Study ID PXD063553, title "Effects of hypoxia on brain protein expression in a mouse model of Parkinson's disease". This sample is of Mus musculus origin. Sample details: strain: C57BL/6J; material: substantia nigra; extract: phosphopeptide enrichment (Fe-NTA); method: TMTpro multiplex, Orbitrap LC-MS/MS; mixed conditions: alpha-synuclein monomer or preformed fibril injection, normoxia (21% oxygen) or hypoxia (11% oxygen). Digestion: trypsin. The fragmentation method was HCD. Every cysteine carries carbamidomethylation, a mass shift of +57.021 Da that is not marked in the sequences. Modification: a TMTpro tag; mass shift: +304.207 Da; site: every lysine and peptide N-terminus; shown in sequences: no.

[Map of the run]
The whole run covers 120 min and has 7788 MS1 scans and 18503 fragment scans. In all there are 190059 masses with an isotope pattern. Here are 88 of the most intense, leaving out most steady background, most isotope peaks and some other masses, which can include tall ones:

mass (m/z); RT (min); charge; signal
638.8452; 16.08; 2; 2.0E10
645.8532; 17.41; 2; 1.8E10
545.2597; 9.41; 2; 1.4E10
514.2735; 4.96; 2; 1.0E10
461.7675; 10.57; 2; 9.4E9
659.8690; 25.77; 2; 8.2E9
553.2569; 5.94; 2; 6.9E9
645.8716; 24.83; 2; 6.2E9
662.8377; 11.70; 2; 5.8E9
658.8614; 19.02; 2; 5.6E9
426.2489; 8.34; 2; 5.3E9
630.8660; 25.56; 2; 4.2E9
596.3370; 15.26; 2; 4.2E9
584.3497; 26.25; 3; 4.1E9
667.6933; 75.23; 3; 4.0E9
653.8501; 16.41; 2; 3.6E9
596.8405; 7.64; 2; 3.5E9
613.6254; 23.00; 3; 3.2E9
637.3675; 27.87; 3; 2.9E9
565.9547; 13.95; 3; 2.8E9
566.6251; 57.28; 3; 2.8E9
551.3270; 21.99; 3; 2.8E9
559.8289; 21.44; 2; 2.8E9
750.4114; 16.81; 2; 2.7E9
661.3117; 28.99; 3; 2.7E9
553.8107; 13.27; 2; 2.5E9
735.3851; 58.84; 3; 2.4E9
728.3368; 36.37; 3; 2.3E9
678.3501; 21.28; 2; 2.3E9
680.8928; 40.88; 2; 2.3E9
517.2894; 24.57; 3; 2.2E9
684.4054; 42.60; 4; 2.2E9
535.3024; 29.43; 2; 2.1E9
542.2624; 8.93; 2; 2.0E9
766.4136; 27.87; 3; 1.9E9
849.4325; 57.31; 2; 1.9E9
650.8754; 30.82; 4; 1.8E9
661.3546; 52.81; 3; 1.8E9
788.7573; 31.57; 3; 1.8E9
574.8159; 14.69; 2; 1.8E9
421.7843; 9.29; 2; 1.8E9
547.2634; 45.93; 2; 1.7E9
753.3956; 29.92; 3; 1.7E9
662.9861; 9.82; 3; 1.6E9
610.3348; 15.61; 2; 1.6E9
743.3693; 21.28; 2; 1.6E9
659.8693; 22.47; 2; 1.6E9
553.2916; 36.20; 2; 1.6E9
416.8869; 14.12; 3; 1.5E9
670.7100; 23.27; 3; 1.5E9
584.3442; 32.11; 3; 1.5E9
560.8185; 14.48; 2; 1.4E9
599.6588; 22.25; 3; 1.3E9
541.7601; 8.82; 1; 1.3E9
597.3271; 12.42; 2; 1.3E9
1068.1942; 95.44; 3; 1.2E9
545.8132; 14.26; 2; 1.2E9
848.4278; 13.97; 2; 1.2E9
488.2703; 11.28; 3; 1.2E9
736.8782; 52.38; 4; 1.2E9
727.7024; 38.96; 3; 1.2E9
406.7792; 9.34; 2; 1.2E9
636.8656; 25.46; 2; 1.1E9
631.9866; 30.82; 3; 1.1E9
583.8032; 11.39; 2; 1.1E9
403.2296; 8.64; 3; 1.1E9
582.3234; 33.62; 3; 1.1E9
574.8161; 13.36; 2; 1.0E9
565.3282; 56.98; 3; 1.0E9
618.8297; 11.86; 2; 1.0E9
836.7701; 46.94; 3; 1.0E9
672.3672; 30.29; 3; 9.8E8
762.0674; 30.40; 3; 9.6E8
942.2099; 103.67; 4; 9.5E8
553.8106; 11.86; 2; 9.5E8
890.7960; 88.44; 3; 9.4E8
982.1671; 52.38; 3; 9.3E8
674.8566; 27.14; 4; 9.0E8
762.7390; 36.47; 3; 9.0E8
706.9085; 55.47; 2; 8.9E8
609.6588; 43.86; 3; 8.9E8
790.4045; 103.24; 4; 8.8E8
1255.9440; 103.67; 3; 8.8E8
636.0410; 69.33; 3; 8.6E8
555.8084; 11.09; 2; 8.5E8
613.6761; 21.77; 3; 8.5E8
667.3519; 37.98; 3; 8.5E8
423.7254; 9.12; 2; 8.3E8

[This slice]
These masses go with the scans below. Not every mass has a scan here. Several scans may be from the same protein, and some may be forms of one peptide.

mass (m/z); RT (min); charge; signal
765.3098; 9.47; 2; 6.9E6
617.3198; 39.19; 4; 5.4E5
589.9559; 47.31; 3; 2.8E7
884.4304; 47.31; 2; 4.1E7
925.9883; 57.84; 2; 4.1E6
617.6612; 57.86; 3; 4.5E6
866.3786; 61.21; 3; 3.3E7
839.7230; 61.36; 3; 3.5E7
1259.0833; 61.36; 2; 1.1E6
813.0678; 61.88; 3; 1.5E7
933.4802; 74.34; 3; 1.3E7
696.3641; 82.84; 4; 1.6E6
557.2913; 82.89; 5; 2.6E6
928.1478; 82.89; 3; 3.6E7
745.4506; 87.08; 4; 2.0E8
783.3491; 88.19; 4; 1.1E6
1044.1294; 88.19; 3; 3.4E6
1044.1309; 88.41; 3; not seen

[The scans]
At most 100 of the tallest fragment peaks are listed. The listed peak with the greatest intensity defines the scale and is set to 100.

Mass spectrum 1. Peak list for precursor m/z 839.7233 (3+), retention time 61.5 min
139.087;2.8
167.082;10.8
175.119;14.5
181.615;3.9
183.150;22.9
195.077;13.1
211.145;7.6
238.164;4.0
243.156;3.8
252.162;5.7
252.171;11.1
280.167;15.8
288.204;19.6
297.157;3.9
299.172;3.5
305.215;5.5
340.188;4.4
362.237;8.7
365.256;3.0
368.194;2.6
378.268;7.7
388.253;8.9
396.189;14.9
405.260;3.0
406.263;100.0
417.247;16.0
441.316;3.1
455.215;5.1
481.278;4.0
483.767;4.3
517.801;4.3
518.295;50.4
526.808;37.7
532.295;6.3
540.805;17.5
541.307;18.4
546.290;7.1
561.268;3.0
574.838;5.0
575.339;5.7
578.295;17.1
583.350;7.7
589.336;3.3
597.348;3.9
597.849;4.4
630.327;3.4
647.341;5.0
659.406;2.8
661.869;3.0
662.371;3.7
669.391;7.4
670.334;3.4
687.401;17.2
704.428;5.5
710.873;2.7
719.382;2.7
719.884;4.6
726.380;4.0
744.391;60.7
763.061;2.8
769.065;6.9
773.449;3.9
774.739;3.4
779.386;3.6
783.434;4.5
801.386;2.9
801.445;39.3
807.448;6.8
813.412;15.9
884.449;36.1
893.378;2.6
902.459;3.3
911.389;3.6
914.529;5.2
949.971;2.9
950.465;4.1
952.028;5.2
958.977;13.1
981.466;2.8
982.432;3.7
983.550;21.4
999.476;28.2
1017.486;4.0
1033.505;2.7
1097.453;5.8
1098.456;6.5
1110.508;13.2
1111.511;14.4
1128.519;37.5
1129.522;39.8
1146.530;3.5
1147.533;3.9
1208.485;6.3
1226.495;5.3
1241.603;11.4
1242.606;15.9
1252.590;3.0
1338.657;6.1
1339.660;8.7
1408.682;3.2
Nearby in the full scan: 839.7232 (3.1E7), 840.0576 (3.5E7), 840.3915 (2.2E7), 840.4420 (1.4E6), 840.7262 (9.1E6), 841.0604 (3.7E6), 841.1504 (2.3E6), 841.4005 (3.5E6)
Peptide call: TPPSNLS(+79.97)PIEDAS(+79.97)PTEELR (prob. 99%)
Source protein: Protein piccolo (Pclo, Q9QYX7) (or a close relative)
Assigned peaks: y(1) = 175.119, int(PI-28) = 183.150, int(PI) = 211.145, y(2) = 288.204, tag ion = 305.215, int(PIE) = 340.188, a(1) = 378.268, int(PPSN) = 396.189, b(1) = 406.263, y(3) = 417.247, int(PIED) = 455.215, y(4) = 546.290, y(5) = 647.341, a(4) = 659.406, b(4)-18 = 669.391, b(4) = 687.401, y(6)-18 = 726.380, y(6) = 744.391, a(5) = 773.449, b(5)-18 = 783.434, b(5) = 801.445, y(7)-98 = 813.412, y(8)-98 = 884.449, y(7)-18 = 893.378, y(7) = 911.389, b(6) = 914.529, y(8) = 982.432, b(7)-98 = 983.550, y(9)-98 = 999.476, y(9) = 1097.453, y(9) 13C = 1098.456, y(10)-98 = 1128.519, y(10)-98 13C = 1129.522, y(10)-18 = 1208.485, y(10) = 1226.495, y(11)-98 = 1241.603, y(11)-98 13C = 1242.606, y(12)-98 = 1338.657, y(12)-98 13C = 1339.660

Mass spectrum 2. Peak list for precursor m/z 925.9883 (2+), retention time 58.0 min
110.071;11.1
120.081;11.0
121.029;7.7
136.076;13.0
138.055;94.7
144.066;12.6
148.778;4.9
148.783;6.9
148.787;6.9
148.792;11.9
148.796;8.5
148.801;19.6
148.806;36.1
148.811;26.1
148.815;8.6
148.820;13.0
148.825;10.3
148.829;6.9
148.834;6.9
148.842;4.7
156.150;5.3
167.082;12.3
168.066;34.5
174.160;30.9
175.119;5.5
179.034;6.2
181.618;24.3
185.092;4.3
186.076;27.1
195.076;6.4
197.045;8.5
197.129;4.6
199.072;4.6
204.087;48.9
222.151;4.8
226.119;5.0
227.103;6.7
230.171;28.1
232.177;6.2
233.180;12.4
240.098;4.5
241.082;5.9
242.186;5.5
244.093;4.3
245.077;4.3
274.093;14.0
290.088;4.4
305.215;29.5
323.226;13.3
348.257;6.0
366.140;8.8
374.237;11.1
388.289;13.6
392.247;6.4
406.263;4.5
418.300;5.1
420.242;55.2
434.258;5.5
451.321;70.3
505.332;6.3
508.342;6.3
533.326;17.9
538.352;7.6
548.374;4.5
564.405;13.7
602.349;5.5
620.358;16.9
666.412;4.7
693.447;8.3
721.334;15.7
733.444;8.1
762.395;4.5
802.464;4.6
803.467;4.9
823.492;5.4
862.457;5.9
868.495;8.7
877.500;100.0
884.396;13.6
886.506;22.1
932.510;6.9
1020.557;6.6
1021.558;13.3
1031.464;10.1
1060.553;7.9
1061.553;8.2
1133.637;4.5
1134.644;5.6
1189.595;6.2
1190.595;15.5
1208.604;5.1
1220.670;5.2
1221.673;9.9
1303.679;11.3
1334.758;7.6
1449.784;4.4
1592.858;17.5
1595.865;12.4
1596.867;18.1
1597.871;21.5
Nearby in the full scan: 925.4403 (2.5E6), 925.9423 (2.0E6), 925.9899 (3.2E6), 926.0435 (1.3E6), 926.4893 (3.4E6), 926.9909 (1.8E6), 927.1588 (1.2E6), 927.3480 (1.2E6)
Peptide call: DISIS(+79.97)EEEIK (prob. 99%)
Source protein: Protein piccolo (Pclo, Q9QYX7)
Assigned peaks: tag ion = 305.215, a(1) = 392.247, b(1) = 420.242, y(1) = 451.321, a(2) = 505.332, b(2) = 533.326, y(2) = 564.405, b(3)-18 = 602.349, b(3) = 620.358, y(3) = 693.447, b(4) = 733.444, b(5)-98 = 802.464, y(6)-98 = 1020.557, b(7)-98 = 1060.553, b(7)-98 13C = 1061.553, y(7)-98 = 1133.637, y(7)-98 13C = 1134.644, b(8)-98 = 1189.595, y(8)-98 = 1220.670

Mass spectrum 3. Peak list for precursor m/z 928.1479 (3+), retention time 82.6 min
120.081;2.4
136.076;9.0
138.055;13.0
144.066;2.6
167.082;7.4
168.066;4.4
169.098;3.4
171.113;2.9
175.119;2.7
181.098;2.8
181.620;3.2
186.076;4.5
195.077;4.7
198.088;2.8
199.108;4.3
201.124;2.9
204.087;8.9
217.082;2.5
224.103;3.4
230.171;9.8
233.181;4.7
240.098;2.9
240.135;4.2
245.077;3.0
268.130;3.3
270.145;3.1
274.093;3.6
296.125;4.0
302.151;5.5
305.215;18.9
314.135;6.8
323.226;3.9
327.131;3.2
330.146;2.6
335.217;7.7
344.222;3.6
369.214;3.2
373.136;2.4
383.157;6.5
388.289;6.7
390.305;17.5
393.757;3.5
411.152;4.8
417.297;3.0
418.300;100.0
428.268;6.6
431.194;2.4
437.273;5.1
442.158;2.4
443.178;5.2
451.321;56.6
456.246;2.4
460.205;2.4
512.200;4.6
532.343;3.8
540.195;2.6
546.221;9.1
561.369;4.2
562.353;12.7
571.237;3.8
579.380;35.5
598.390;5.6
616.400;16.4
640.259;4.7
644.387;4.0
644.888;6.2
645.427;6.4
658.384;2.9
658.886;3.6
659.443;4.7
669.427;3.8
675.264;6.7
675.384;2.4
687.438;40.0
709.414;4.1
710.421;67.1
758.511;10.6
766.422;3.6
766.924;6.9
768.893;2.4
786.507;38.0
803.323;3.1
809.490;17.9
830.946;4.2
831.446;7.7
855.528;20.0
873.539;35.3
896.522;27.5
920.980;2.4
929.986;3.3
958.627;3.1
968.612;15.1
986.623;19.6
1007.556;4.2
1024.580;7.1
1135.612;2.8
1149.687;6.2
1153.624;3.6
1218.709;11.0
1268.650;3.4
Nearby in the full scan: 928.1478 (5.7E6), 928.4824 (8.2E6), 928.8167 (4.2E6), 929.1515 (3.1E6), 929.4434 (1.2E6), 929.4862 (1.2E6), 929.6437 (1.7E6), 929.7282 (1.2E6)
Peptide call: LPTAVSLYS(+79.97)PTDEQSVMQK (prob. 98%)
Source protein: Protein piccolo (Pclo, Q9QYX7)
Assigned peaks: Y immonium = 136.076, int(AV) = 171.113, int(PT-18) = 181.098, int(PT) = 199.108, int(SL) = 201.124, int(TD) = 217.082, int(DE) = 245.077, int(PTA) = 270.145, int(PTD-18) = 296.125, tag ion = 305.215, int(PTD) = 314.135, int(PTAV) = 369.214, int(DEQ) = 373.136, a(1) = 390.305, b(1) = 418.300, int(PTDE) = 443.178, y(1) = 451.321, int(PTAVS) = 456.246, y(2)-18 = 561.369, y(2)-17 = 562.353, int(PTDEQ) = 571.237, y(2) = 579.380, b(3)-18 = 598.390, b(3) = 616.400, a(4) = 659.443, b(4)-18 = 669.427, b(4) = 687.438, y(3) = 710.421, a(5) = 758.511, b(5) = 786.507, y(4) = 809.490, b(6)-18 = 855.528, b(6) = 873.539, y(5) = 896.522, a(7) = 958.627, b(7)-18 = 968.612, b(7) = 986.623, y(6)-17 = 1007.556, y(6) = 1024.580, y(7)-18 = 1135.612, b(8) = 1149.687, y(7) = 1153.624, b(9)-98 = 1218.709, y(8) = 1268.650

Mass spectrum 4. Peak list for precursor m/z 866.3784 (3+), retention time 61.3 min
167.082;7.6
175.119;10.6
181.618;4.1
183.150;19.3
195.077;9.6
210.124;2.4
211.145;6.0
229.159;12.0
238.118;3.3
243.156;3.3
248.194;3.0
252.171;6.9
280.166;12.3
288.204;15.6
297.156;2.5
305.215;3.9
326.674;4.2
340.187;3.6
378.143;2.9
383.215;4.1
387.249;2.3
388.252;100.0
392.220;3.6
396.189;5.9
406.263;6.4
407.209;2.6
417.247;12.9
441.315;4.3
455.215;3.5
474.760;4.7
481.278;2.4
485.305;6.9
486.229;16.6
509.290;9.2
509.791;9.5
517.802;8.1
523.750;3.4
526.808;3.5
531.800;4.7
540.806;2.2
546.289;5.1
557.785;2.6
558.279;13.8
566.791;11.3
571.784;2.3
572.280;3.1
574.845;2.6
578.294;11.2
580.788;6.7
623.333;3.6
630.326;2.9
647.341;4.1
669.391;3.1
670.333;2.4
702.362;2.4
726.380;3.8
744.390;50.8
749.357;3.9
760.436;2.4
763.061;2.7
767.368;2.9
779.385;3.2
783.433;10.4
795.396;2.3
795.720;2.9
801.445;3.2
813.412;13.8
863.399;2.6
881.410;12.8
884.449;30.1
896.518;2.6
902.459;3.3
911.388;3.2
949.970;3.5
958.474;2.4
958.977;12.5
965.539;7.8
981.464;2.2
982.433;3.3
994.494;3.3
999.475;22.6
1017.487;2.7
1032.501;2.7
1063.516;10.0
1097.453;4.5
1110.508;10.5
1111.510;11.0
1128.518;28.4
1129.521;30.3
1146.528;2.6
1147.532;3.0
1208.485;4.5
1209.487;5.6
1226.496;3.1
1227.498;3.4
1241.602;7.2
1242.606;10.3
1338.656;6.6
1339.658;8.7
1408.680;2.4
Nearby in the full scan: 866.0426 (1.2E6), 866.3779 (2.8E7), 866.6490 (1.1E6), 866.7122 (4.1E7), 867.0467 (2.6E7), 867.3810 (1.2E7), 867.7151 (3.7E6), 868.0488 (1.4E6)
Compared with scan 1, the neutral mass is about 79.97 Da heavier. The peaks in common include that scan's y(3), y(4), y(5), y(6), y(7), y(8), y(9) and y(10). Moved by the same mass: that scan's b(1) to 486.229, b(4) to 767.368, b(5) to 881.410, b(6) to 994.494.
Peptide call: T(+79.97)PPSNLS(+79.97)PIEDAS(+79.97)PTEELR (prob. 99%)
Source protein: Protein piccolo (Pclo, Q9QYX7) (or a close relative)
Assigned peaks: y(1) = 175.119, y(2) = 288.204, tag ion = 305.215, int(PIE) = 340.187, int(LS(+79.97)P) = 378.143, int(PPSN) = 396.189, y(7)-98(2+) = 407.209, y(3) = 417.247, int(PIED) = 455.215, b(2)-98 = 485.305, b(1) = 486.229, y(4) = 546.289, y(5) = 647.341, b(4)-98 = 669.391, y(6)-18 = 726.380, y(6) = 744.390, b(4)-18 = 749.357, b(4) = 767.368, b(5)-98 = 783.433, y(7)-98 = 813.412, b(5)-18 = 863.399, b(5) = 881.410, y(8)-98 = 884.449, b(6)-98 = 896.518, y(7) = 911.388, y(8) = 982.433, b(6) = 994.494, y(9)-98 = 999.475, b(7)-98 = 1063.516, y(9) = 1097.453, y(10)-98 = 1128.518, y(10)-98 13C = 1129.521, y(10)-18 = 1208.485, y(10)-18 13C = 1209.487, y(10) = 1226.496, y(10) 13C = 1227.498, y(11)-98 = 1241.602, y(11)-98 13C = 1242.606, y(12)-98 = 1338.656, y(12)-98 13C = 1339.658

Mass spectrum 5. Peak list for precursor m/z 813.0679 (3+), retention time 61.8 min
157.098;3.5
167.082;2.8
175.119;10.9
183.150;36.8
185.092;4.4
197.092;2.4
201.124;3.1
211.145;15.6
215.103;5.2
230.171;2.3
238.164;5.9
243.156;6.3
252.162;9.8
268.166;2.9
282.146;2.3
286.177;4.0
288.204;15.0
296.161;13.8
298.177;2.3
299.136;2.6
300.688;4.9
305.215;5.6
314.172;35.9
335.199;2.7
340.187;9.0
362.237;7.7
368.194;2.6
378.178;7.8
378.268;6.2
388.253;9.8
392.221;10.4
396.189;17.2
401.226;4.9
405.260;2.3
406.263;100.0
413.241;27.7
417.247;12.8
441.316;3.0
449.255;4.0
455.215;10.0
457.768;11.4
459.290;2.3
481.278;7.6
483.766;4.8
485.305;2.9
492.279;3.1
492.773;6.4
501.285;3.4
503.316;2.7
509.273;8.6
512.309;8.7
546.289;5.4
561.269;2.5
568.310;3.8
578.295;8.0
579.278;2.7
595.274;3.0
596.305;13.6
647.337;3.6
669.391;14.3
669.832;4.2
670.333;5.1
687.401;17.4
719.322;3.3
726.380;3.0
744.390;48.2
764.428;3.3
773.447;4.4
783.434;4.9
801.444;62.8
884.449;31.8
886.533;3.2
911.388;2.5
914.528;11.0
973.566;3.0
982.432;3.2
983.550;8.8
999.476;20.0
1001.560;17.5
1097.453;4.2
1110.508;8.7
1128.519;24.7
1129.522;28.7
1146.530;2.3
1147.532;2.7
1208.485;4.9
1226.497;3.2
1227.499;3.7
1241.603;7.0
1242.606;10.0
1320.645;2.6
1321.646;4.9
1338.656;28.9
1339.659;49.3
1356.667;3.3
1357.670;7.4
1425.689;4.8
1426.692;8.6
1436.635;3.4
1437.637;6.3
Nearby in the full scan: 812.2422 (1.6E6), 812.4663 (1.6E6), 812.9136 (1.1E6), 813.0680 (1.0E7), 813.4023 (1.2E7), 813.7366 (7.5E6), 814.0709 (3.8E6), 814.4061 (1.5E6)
Relative to scan 1, the neutral mass is about 79.97 Da lighter. The peaks in common include that scan's y(3), y(4), y(5), y(6), y(7), y(8), y(9) and y(10).
Peptide call: TPPSNLSPIEDAS(+79.97)PTEELR (prob. 99%)
Source protein: Protein piccolo (Pclo, Q9QYX7) (or a close relative)
Assigned peaks: int(PS-28) = 157.098, int(PS-18) = 167.082, y(1) = 175.119, int(PI-28) = 183.150, int(PS) = 185.092, int(LS) = 201.124, int(PI) = 211.145, int(PPS) = 282.146, y(2) = 288.204, int(LSP) = 298.177, int(PSN) = 299.136, tag ion = 305.215, int(PIE) = 340.187, a(1) = 378.268, int(PPSN) = 396.189, b(1) = 406.263, y(3) = 417.247, int(PIED) = 455.215, b(2)-18 = 485.305, b(2) = 503.316, int(PPSNL) = 509.273, y(4) = 546.289, int(PPSNLS) = 596.305, y(5) = 647.337, b(4)-18 = 669.391, y(12)-98(2+) = 669.832, y(12)-98(2+) 13C = 670.333, b(4) = 687.401, y(6)-18 = 726.380, y(6) = 744.390, a(5) = 773.447, b(5)-18 = 783.434, b(5) = 801.444, y(8)-98 = 884.449, a(6) = 886.533, y(7) = 911.388, b(6) = 914.528, a(7) = 973.566, y(8) = 982.432, b(7)-18 = 983.550, y(9)-98 = 999.476, b(7) = 1001.560, y(9) = 1097.453, y(10)-98 = 1128.519, y(10)-98 13C = 1129.522, y(10)-18 = 1208.485, y(10) = 1226.497, y(10) 13C = 1227.499, y(11)-98 = 1241.603, y(11)-98 13C = 1242.606, y(12)-98 = 1338.656, y(13)-98 = 1425.689, y(12) = 1436.635

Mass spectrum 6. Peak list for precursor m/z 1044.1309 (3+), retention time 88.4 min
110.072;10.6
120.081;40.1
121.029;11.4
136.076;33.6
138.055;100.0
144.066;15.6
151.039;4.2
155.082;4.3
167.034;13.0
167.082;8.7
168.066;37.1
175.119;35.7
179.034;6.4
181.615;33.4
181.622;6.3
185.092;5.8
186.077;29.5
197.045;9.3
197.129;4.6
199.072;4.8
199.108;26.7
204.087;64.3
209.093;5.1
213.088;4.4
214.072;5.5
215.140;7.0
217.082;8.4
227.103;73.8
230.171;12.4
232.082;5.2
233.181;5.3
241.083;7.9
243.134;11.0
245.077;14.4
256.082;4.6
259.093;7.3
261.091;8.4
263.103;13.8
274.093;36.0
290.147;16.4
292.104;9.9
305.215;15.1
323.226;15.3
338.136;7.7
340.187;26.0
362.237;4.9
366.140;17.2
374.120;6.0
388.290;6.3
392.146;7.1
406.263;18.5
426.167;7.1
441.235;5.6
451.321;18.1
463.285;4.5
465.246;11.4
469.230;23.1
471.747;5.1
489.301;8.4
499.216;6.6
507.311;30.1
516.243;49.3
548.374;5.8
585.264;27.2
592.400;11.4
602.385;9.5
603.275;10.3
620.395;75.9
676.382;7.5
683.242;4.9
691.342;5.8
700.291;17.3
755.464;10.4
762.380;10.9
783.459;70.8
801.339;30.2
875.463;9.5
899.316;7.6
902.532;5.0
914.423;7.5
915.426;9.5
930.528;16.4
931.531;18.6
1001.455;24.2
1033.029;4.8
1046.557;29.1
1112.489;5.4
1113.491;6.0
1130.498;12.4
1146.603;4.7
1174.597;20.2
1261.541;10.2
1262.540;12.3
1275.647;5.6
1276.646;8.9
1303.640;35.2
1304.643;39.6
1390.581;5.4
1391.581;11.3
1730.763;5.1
Peptide call: TTLYFDEEPELEMESLTDS(+79.97)PEDR (prob. 98%)
Source protein: Protein piccolo (Pclo, Q9QYX7)
Assigned peaks: F immonium = 120.081, Y immonium = 136.076, y(1) = 175.119, y(2) = 290.147, tag ion = 305.215, int(PEL) = 340.187, int(DEE) = 374.120, int(FDE) = 392.146, b(1) = 406.263, int(YFD) = 426.167, int(EPEL) = 469.230, b(2)-18 = 489.301, y(4)-17 = 499.216, b(2) = 507.311, y(4) = 516.243, y(5)-98 = 585.264, a(3) = 592.400, b(3)-18 = 602.385, b(3) = 620.395, y(5) = 683.242, y(6)-98 = 700.291, a(4) = 755.464, b(4) = 783.459, y(7) = 899.316, a(5) = 902.532, y(8)-98 = 914.423, b(5) = 930.528, b(5) 13C = 931.531, y(9)-98 = 1001.455, y(10)-98 = 1130.498, a(7) = 1146.603, b(7) = 1174.597, y(11)-98 = 1261.541, y(11)-98 13C = 1262.540, a(8) = 1275.647, b(8) = 1303.640, b(8) 13C = 1304.643, y(12)-98 = 1390.581

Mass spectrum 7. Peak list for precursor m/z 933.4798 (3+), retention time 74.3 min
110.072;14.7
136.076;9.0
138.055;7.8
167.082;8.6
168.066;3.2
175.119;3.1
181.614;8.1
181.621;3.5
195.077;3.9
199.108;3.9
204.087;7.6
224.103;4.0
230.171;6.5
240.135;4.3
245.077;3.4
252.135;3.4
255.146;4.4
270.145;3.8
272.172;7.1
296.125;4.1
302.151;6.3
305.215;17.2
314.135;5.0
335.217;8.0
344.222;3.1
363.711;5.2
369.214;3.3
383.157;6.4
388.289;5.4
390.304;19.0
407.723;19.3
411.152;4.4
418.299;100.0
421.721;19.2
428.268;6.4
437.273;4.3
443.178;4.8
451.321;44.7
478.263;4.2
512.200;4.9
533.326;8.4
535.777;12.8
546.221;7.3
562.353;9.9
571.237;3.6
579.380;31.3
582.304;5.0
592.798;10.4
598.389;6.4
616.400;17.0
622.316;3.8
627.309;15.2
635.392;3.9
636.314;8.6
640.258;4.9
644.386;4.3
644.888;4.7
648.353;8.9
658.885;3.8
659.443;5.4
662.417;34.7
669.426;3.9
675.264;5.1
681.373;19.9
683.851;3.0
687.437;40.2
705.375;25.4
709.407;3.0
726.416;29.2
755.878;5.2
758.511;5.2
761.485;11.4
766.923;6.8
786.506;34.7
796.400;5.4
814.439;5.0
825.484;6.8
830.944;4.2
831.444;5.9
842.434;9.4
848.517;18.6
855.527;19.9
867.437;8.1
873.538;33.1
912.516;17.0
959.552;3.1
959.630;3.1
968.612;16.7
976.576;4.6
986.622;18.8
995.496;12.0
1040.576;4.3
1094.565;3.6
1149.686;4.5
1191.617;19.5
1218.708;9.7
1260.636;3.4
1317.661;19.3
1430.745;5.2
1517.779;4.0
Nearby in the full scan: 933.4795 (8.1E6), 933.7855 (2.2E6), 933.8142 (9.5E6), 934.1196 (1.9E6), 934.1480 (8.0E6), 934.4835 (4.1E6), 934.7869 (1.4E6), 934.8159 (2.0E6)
Compared with scan 3, the neutral mass is about 16.00 Da heavier. Shared peaks include that scan's b(3), b(4), b(5), b(6), b(7), b(8), y(1) and y(2). Shifted by that mass: scan 3's y(3) to 726.416, y(4) to 825.484, y(5) to 912.516, y(6) to 1040.576.
Peptide call: LPTAVSLYS(+79.97)PTDEQSVM(+15.99)QK (prob. 95%); else LPTAVSLYSPT(+79.97)DEQSVM(+15.99)QK (prob. 5%)
Source protein: Protein piccolo (Pclo, Q9QYX7)
Assigned peaks, assuming the first: Y immonium = 136.076, int(PT) = 199.108, int(DE) = 245.077, int(PTA-18) = 252.135, int(PTA) = 270.145, int(PTD-18) = 296.125, tag ion = 305.215, int(PTD) = 314.135, y(3)(2+) = 363.711, int(PTAV) = 369.214, a(1) = 390.304, b(1) = 418.299, int(PTDE) = 443.178, y(1) = 451.321, y(2)-17 = 562.353, int(PTDEQ) = 571.237, y(2) = 579.380, b(3)-18 = 598.389, b(3) = 616.400, a(4) = 659.443, y(3)-64 = 662.417, b(4)-18 = 669.426, b(4) = 687.437, y(3) = 726.416, a(5) = 758.511, y(4)-64 = 761.485, b(5) = 786.506, y(4) = 825.484, y(5)-64 = 848.517, b(6)-18 = 855.527, b(6) = 873.538, y(5) = 912.516, b(7)-18 = 968.612, y(6)-64 = 976.576, b(7) = 986.622, y(6) = 1040.576, b(8) = 1149.686, b(9)-98 = 1218.708

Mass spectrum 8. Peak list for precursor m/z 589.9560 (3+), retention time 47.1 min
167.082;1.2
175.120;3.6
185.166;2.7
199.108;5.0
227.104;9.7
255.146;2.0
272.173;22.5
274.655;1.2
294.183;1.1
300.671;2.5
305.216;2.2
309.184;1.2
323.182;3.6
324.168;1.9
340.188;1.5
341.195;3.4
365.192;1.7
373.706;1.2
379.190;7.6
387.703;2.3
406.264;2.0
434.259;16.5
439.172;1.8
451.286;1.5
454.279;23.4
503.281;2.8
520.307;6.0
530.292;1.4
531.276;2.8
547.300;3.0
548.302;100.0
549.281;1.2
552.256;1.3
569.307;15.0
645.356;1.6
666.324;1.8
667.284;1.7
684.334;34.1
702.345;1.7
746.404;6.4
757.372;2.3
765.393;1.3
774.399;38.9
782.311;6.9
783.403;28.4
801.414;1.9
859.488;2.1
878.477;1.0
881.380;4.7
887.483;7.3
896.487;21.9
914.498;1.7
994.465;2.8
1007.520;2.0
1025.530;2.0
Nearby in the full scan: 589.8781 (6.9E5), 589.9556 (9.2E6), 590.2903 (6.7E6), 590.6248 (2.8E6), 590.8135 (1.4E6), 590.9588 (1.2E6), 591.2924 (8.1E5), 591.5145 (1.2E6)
Peptide call: ENPELVDDLS(+79.97)PR (prob. 99%)
Source protein: Protein piccolo (Pclo, Q9QYX7)
Assigned peaks: y(1) = 175.120, int(PE-28) = 199.108, int(PE) = 227.104, y(2)-17 = 255.146, y(2) = 272.173, tag ion = 305.216, int(PEL) = 340.188, y(3)-98 = 341.195, a(1) = 406.264, b(1) = 434.259, y(3) = 439.172, y(4)-98 = 454.279, a(2) = 520.307, b(2)-18 = 530.292, b(2)-17 = 531.276, b(2) = 548.302, y(4) = 552.256, y(5)-98 = 569.307, b(3) = 645.356, y(5) = 667.284, y(6)-98 = 684.334, a(4) = 746.404, b(4)-17 = 757.372, b(4) = 774.399, y(6) = 782.311, y(7)-98 = 783.403, a(5) = 859.488, y(7) = 881.380, b(5) = 887.483, y(8)-98 = 896.487, y(8) = 994.465, y(9)-98 = 1025.530

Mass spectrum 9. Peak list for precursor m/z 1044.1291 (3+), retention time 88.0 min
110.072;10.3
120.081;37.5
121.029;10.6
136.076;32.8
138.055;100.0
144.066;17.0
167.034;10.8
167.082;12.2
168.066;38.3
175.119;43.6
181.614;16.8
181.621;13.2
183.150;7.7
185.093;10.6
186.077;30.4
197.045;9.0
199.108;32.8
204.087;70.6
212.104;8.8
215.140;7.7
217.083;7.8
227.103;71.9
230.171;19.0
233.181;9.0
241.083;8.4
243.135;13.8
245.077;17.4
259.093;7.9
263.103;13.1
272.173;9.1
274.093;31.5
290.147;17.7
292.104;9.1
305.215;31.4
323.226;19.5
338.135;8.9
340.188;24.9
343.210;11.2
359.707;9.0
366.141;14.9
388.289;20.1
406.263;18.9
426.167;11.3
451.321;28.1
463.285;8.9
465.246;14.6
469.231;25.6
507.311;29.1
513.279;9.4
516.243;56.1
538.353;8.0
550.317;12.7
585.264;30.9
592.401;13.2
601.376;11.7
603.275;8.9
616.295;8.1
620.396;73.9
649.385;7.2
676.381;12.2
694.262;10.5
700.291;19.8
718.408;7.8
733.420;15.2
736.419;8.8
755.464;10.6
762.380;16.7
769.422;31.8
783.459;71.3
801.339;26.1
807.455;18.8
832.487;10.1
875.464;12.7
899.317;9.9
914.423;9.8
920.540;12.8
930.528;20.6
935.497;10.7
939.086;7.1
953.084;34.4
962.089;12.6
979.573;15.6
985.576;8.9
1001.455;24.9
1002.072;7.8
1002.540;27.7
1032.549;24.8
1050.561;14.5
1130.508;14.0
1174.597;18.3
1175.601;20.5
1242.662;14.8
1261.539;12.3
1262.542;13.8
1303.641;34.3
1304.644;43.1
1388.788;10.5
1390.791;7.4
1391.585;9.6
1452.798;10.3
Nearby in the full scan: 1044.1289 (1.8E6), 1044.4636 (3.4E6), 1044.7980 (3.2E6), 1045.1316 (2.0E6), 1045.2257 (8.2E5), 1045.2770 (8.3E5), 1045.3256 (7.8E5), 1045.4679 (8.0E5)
The same precursor as scan 6 and at about the same time. Shared peaks include scan 6's b(4), b(5), b(7), b(8), y(1), y(2), y(4) and y(7).
Peptide call: TTLYFDEEPELEMESLTDS(+79.97)PEDR (prob. 98%)
Source protein: Protein piccolo (Pclo, Q9QYX7)
Assigned peaks: F immonium = 120.081, Y immonium = 136.076, y(1) = 175.119, y(2) = 290.147, tag ion = 305.215, int(PEL) = 340.188, b(1) = 406.263, int(YFD) = 426.167, int(EPEL) = 469.231, b(2) = 507.311, y(4) = 516.243, y(5)-98 = 585.264, a(3) = 592.401, b(3) = 620.396, y(6)-98 = 700.291, a(4) = 755.464, b(4) = 783.459, y(7) = 899.317, y(8)-98 = 914.423, b(5) = 930.528, y(9)-98 = 1001.455, y(10)-98 = 1130.508, b(7) = 1174.597, b(7) 13C = 1175.601, y(11)-98 = 1261.539, y(11)-98 13C = 1262.542, b(8) = 1303.641, b(8) 13C = 1304.644

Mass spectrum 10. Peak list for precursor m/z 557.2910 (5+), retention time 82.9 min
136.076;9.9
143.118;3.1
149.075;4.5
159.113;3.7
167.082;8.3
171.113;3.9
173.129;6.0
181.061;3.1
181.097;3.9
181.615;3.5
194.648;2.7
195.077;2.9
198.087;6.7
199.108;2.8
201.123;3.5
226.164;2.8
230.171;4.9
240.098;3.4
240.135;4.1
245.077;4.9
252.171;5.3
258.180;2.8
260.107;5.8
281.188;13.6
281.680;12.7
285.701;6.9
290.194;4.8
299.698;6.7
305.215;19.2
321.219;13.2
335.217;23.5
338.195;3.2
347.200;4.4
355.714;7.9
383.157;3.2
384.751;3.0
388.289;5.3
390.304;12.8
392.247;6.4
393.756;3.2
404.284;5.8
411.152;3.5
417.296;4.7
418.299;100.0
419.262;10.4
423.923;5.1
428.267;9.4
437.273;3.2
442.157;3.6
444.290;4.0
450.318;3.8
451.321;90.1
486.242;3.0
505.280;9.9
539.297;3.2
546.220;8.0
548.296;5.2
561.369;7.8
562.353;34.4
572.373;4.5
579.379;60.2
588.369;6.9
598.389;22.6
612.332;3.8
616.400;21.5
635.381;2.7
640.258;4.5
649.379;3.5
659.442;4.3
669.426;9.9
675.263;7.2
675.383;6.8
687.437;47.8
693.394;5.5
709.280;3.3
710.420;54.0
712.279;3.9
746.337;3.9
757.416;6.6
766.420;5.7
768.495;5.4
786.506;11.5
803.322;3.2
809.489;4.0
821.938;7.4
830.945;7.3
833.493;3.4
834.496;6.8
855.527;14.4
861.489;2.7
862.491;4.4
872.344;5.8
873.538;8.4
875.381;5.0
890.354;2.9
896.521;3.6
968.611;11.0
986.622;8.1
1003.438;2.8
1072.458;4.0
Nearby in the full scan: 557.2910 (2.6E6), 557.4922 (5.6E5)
The same neutral mass as scan 3, at another charge and at about the same time. Shared peaks include scan 3's b(5), b(6), b(7), y(1), y(2), y(3), y(4) and y(5).
Peptide call: LPTAVSLYS(+79.97)PTDEQSVMQK (prob. 90%); else LPTAVSLYSPT(+79.97)DEQSVMQK (prob. 5%)
Source protein: Protein piccolo (Pclo, Q9QYX7)
Assigned peaks, assuming the first: Y immonium = 136.076, int(AV-28) = 143.118, int(AV) = 171.113, int(SL-28) = 173.129, int(PT-18) = 181.097, int(PT) = 199.108, int(SL) = 201.123, y(1)(2+) = 226.164, int(DE) = 245.077, int(MQ) = 260.107, y(2)-17(2+) = 281.680, y(2)(2+) = 290.194, tag ion = 305.215, y(3)-17(2+) = 347.200, y(3)(2+) = 355.714, a(1) = 390.304, b(1) = 418.299, y(1) = 451.321, y(2)-18 = 561.369, y(2)-17 = 562.353, y(2) = 579.379, b(3)-18 = 598.389, b(3) = 616.400, a(4) = 659.442, b(4)-18 = 669.426, b(4) = 687.437, y(3)-17 = 693.394, y(3) = 710.420, b(5)-18 = 768.495, b(5) = 786.506, y(4) = 809.489, b(6)-18 = 855.527, b(6) = 873.538, y(5) = 896.521, b(7)-18 = 968.611, b(7) = 986.622

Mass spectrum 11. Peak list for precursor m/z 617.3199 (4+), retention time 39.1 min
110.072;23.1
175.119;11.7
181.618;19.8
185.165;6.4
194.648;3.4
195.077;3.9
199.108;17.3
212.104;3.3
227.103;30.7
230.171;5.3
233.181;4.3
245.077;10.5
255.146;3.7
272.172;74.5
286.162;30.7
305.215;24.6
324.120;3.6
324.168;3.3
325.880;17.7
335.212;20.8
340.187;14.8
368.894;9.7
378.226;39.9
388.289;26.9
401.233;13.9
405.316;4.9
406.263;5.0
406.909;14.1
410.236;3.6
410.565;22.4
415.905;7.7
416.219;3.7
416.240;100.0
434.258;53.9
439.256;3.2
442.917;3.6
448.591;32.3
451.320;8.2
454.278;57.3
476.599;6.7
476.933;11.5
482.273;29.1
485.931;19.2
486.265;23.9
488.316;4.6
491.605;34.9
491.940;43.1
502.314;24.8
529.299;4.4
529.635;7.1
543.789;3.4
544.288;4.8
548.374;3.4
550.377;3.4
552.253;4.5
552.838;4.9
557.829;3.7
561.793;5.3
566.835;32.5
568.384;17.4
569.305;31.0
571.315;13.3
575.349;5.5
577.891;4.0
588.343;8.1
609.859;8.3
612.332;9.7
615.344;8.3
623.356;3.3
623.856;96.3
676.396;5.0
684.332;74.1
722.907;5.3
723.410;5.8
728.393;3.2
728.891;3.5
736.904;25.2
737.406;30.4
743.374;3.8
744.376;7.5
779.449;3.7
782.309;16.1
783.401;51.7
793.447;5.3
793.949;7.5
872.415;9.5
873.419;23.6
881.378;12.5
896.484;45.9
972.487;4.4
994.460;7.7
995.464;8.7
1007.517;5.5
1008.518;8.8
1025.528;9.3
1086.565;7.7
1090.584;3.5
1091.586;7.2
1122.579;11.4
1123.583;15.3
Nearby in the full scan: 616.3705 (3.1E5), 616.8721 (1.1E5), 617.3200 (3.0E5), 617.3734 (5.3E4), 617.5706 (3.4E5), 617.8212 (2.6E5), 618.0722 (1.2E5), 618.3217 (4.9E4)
Against scan 8, the neutral mass is about 698.40 Da heavier. Shared peaks include scan 8's b(1), y(1), y(2), y(4), y(6), y(7) and y(8).
Peptide call: EHKENPELVDDLS(+79.97)PR (prob. 99%)
Source protein: Protein piccolo (Pclo, Q9QYX7)
Assigned peaks: H immonium = 110.072, y(1) = 175.119, int(PE-28) = 199.108, int(NP) = 212.104, int(PE) = 227.103, y(2)-17 = 255.146, y(2) = 272.172, b(2)(2+) = 286.162, tag ion = 305.215, b(3)(3+) = 335.212, int(PEL) = 340.187, b(4)(3+) = 378.226, a(1) = 406.263, b(5)(3+) = 416.240, b(1) = 434.258, int(PELV) = 439.256, b(6)(3+) = 448.591, y(4)-98 = 454.278, b(7)(3+) = 491.605, b(7)(3+) 13C = 491.940, b(3)(2+) = 502.314, b(8)(3+) = 529.299, b(8)(3+) 13C = 529.635, y(4) = 552.253, b(4)-18(2+) = 557.829, y(10)-98(2+) = 561.793, b(4)(2+) = 566.835, y(5)-98 = 569.305, b(2) = 571.315, b(5)-17(2+) = 615.344, b(5)(2+) = 623.856, int(KEN) = 676.396, y(6)-98 = 684.332, b(7)-17(2+) = 728.393, b(7)-17(2+) 13C = 728.891, b(7)(2+) = 736.904, b(7)(2+) 13C = 737.406, y(6) = 782.309, y(7)-98 = 783.401, b(8)(2+) = 793.447, b(8)(2+) 13C = 793.949, y(7) = 881.378, y(8)-98 = 896.484, y(8) = 994.460, y(8) 13C = 995.464, y(9)-98 = 1025.528, y(10)-98 = 1122.579, y(10)-98 13C = 1123.583

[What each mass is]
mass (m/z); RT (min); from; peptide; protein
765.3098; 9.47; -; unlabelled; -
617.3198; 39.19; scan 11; EHKENPELVDDLS(+79.97)PR; Pclo
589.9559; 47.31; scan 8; ENPELVDDLS(+79.97)PR; Pclo
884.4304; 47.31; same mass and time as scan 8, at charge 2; ENPELVDDLS(+79.97)PR; Pclo
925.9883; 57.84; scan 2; DISIS(+79.97)EEEIK; Pclo
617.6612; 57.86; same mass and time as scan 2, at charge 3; DISIS(+79.97)EEEIK; Pclo
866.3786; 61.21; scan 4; T(+79.97)PPSNLS(+79.97)PIEDAS(+79.97)PTEELR; Pclo (or a close relative)
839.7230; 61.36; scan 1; TPPSNLS(+79.97)PIEDAS(+79.97)PTEELR; Pclo (or a close relative)
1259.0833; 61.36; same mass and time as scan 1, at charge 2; TPPSNLS(+79.97)PIEDAS(+79.97)PTEELR; Pclo (or a close relative)
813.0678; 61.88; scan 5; TPPSNLSPIEDAS(+79.97)PTEELR; Pclo (or a close relative)
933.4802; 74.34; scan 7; LPTAVSLYS(+79.97)PTDEQSVM(+15.99)QK (site uncertain); Pclo
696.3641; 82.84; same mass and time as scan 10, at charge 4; LPTAVSLYS(+79.97)PTDEQSVMQK (site uncertain); Pclo
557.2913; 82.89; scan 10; LPTAVSLYS(+79.97)PTDEQSVMQK (site uncertain); Pclo
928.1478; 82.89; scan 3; LPTAVSLYS(+79.97)PTDEQSVMQK; Pclo
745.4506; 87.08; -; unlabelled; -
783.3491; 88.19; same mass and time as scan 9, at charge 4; TTLYFDEEPELEMESLTDS(+79.97)PEDR; Pclo
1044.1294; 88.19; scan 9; TTLYFDEEPELEMESLTDS(+79.97)PEDR; Pclo
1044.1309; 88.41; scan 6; TTLYFDEEPELEMESLTDS(+79.97)PEDR; Pclo

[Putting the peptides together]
- Scans 1, 2, 3, 4, 5, 6, 7, 8, 9, 10 and 11: 6 peptides of Protein piccolo (Pclo, Q9QYX7). These scans cover residues 1396-1405, 1427-1441, 1624-1646, 1760-1778 and 1821-1839 of its 5068 residues. 1 of the peptides could also come from a close relative.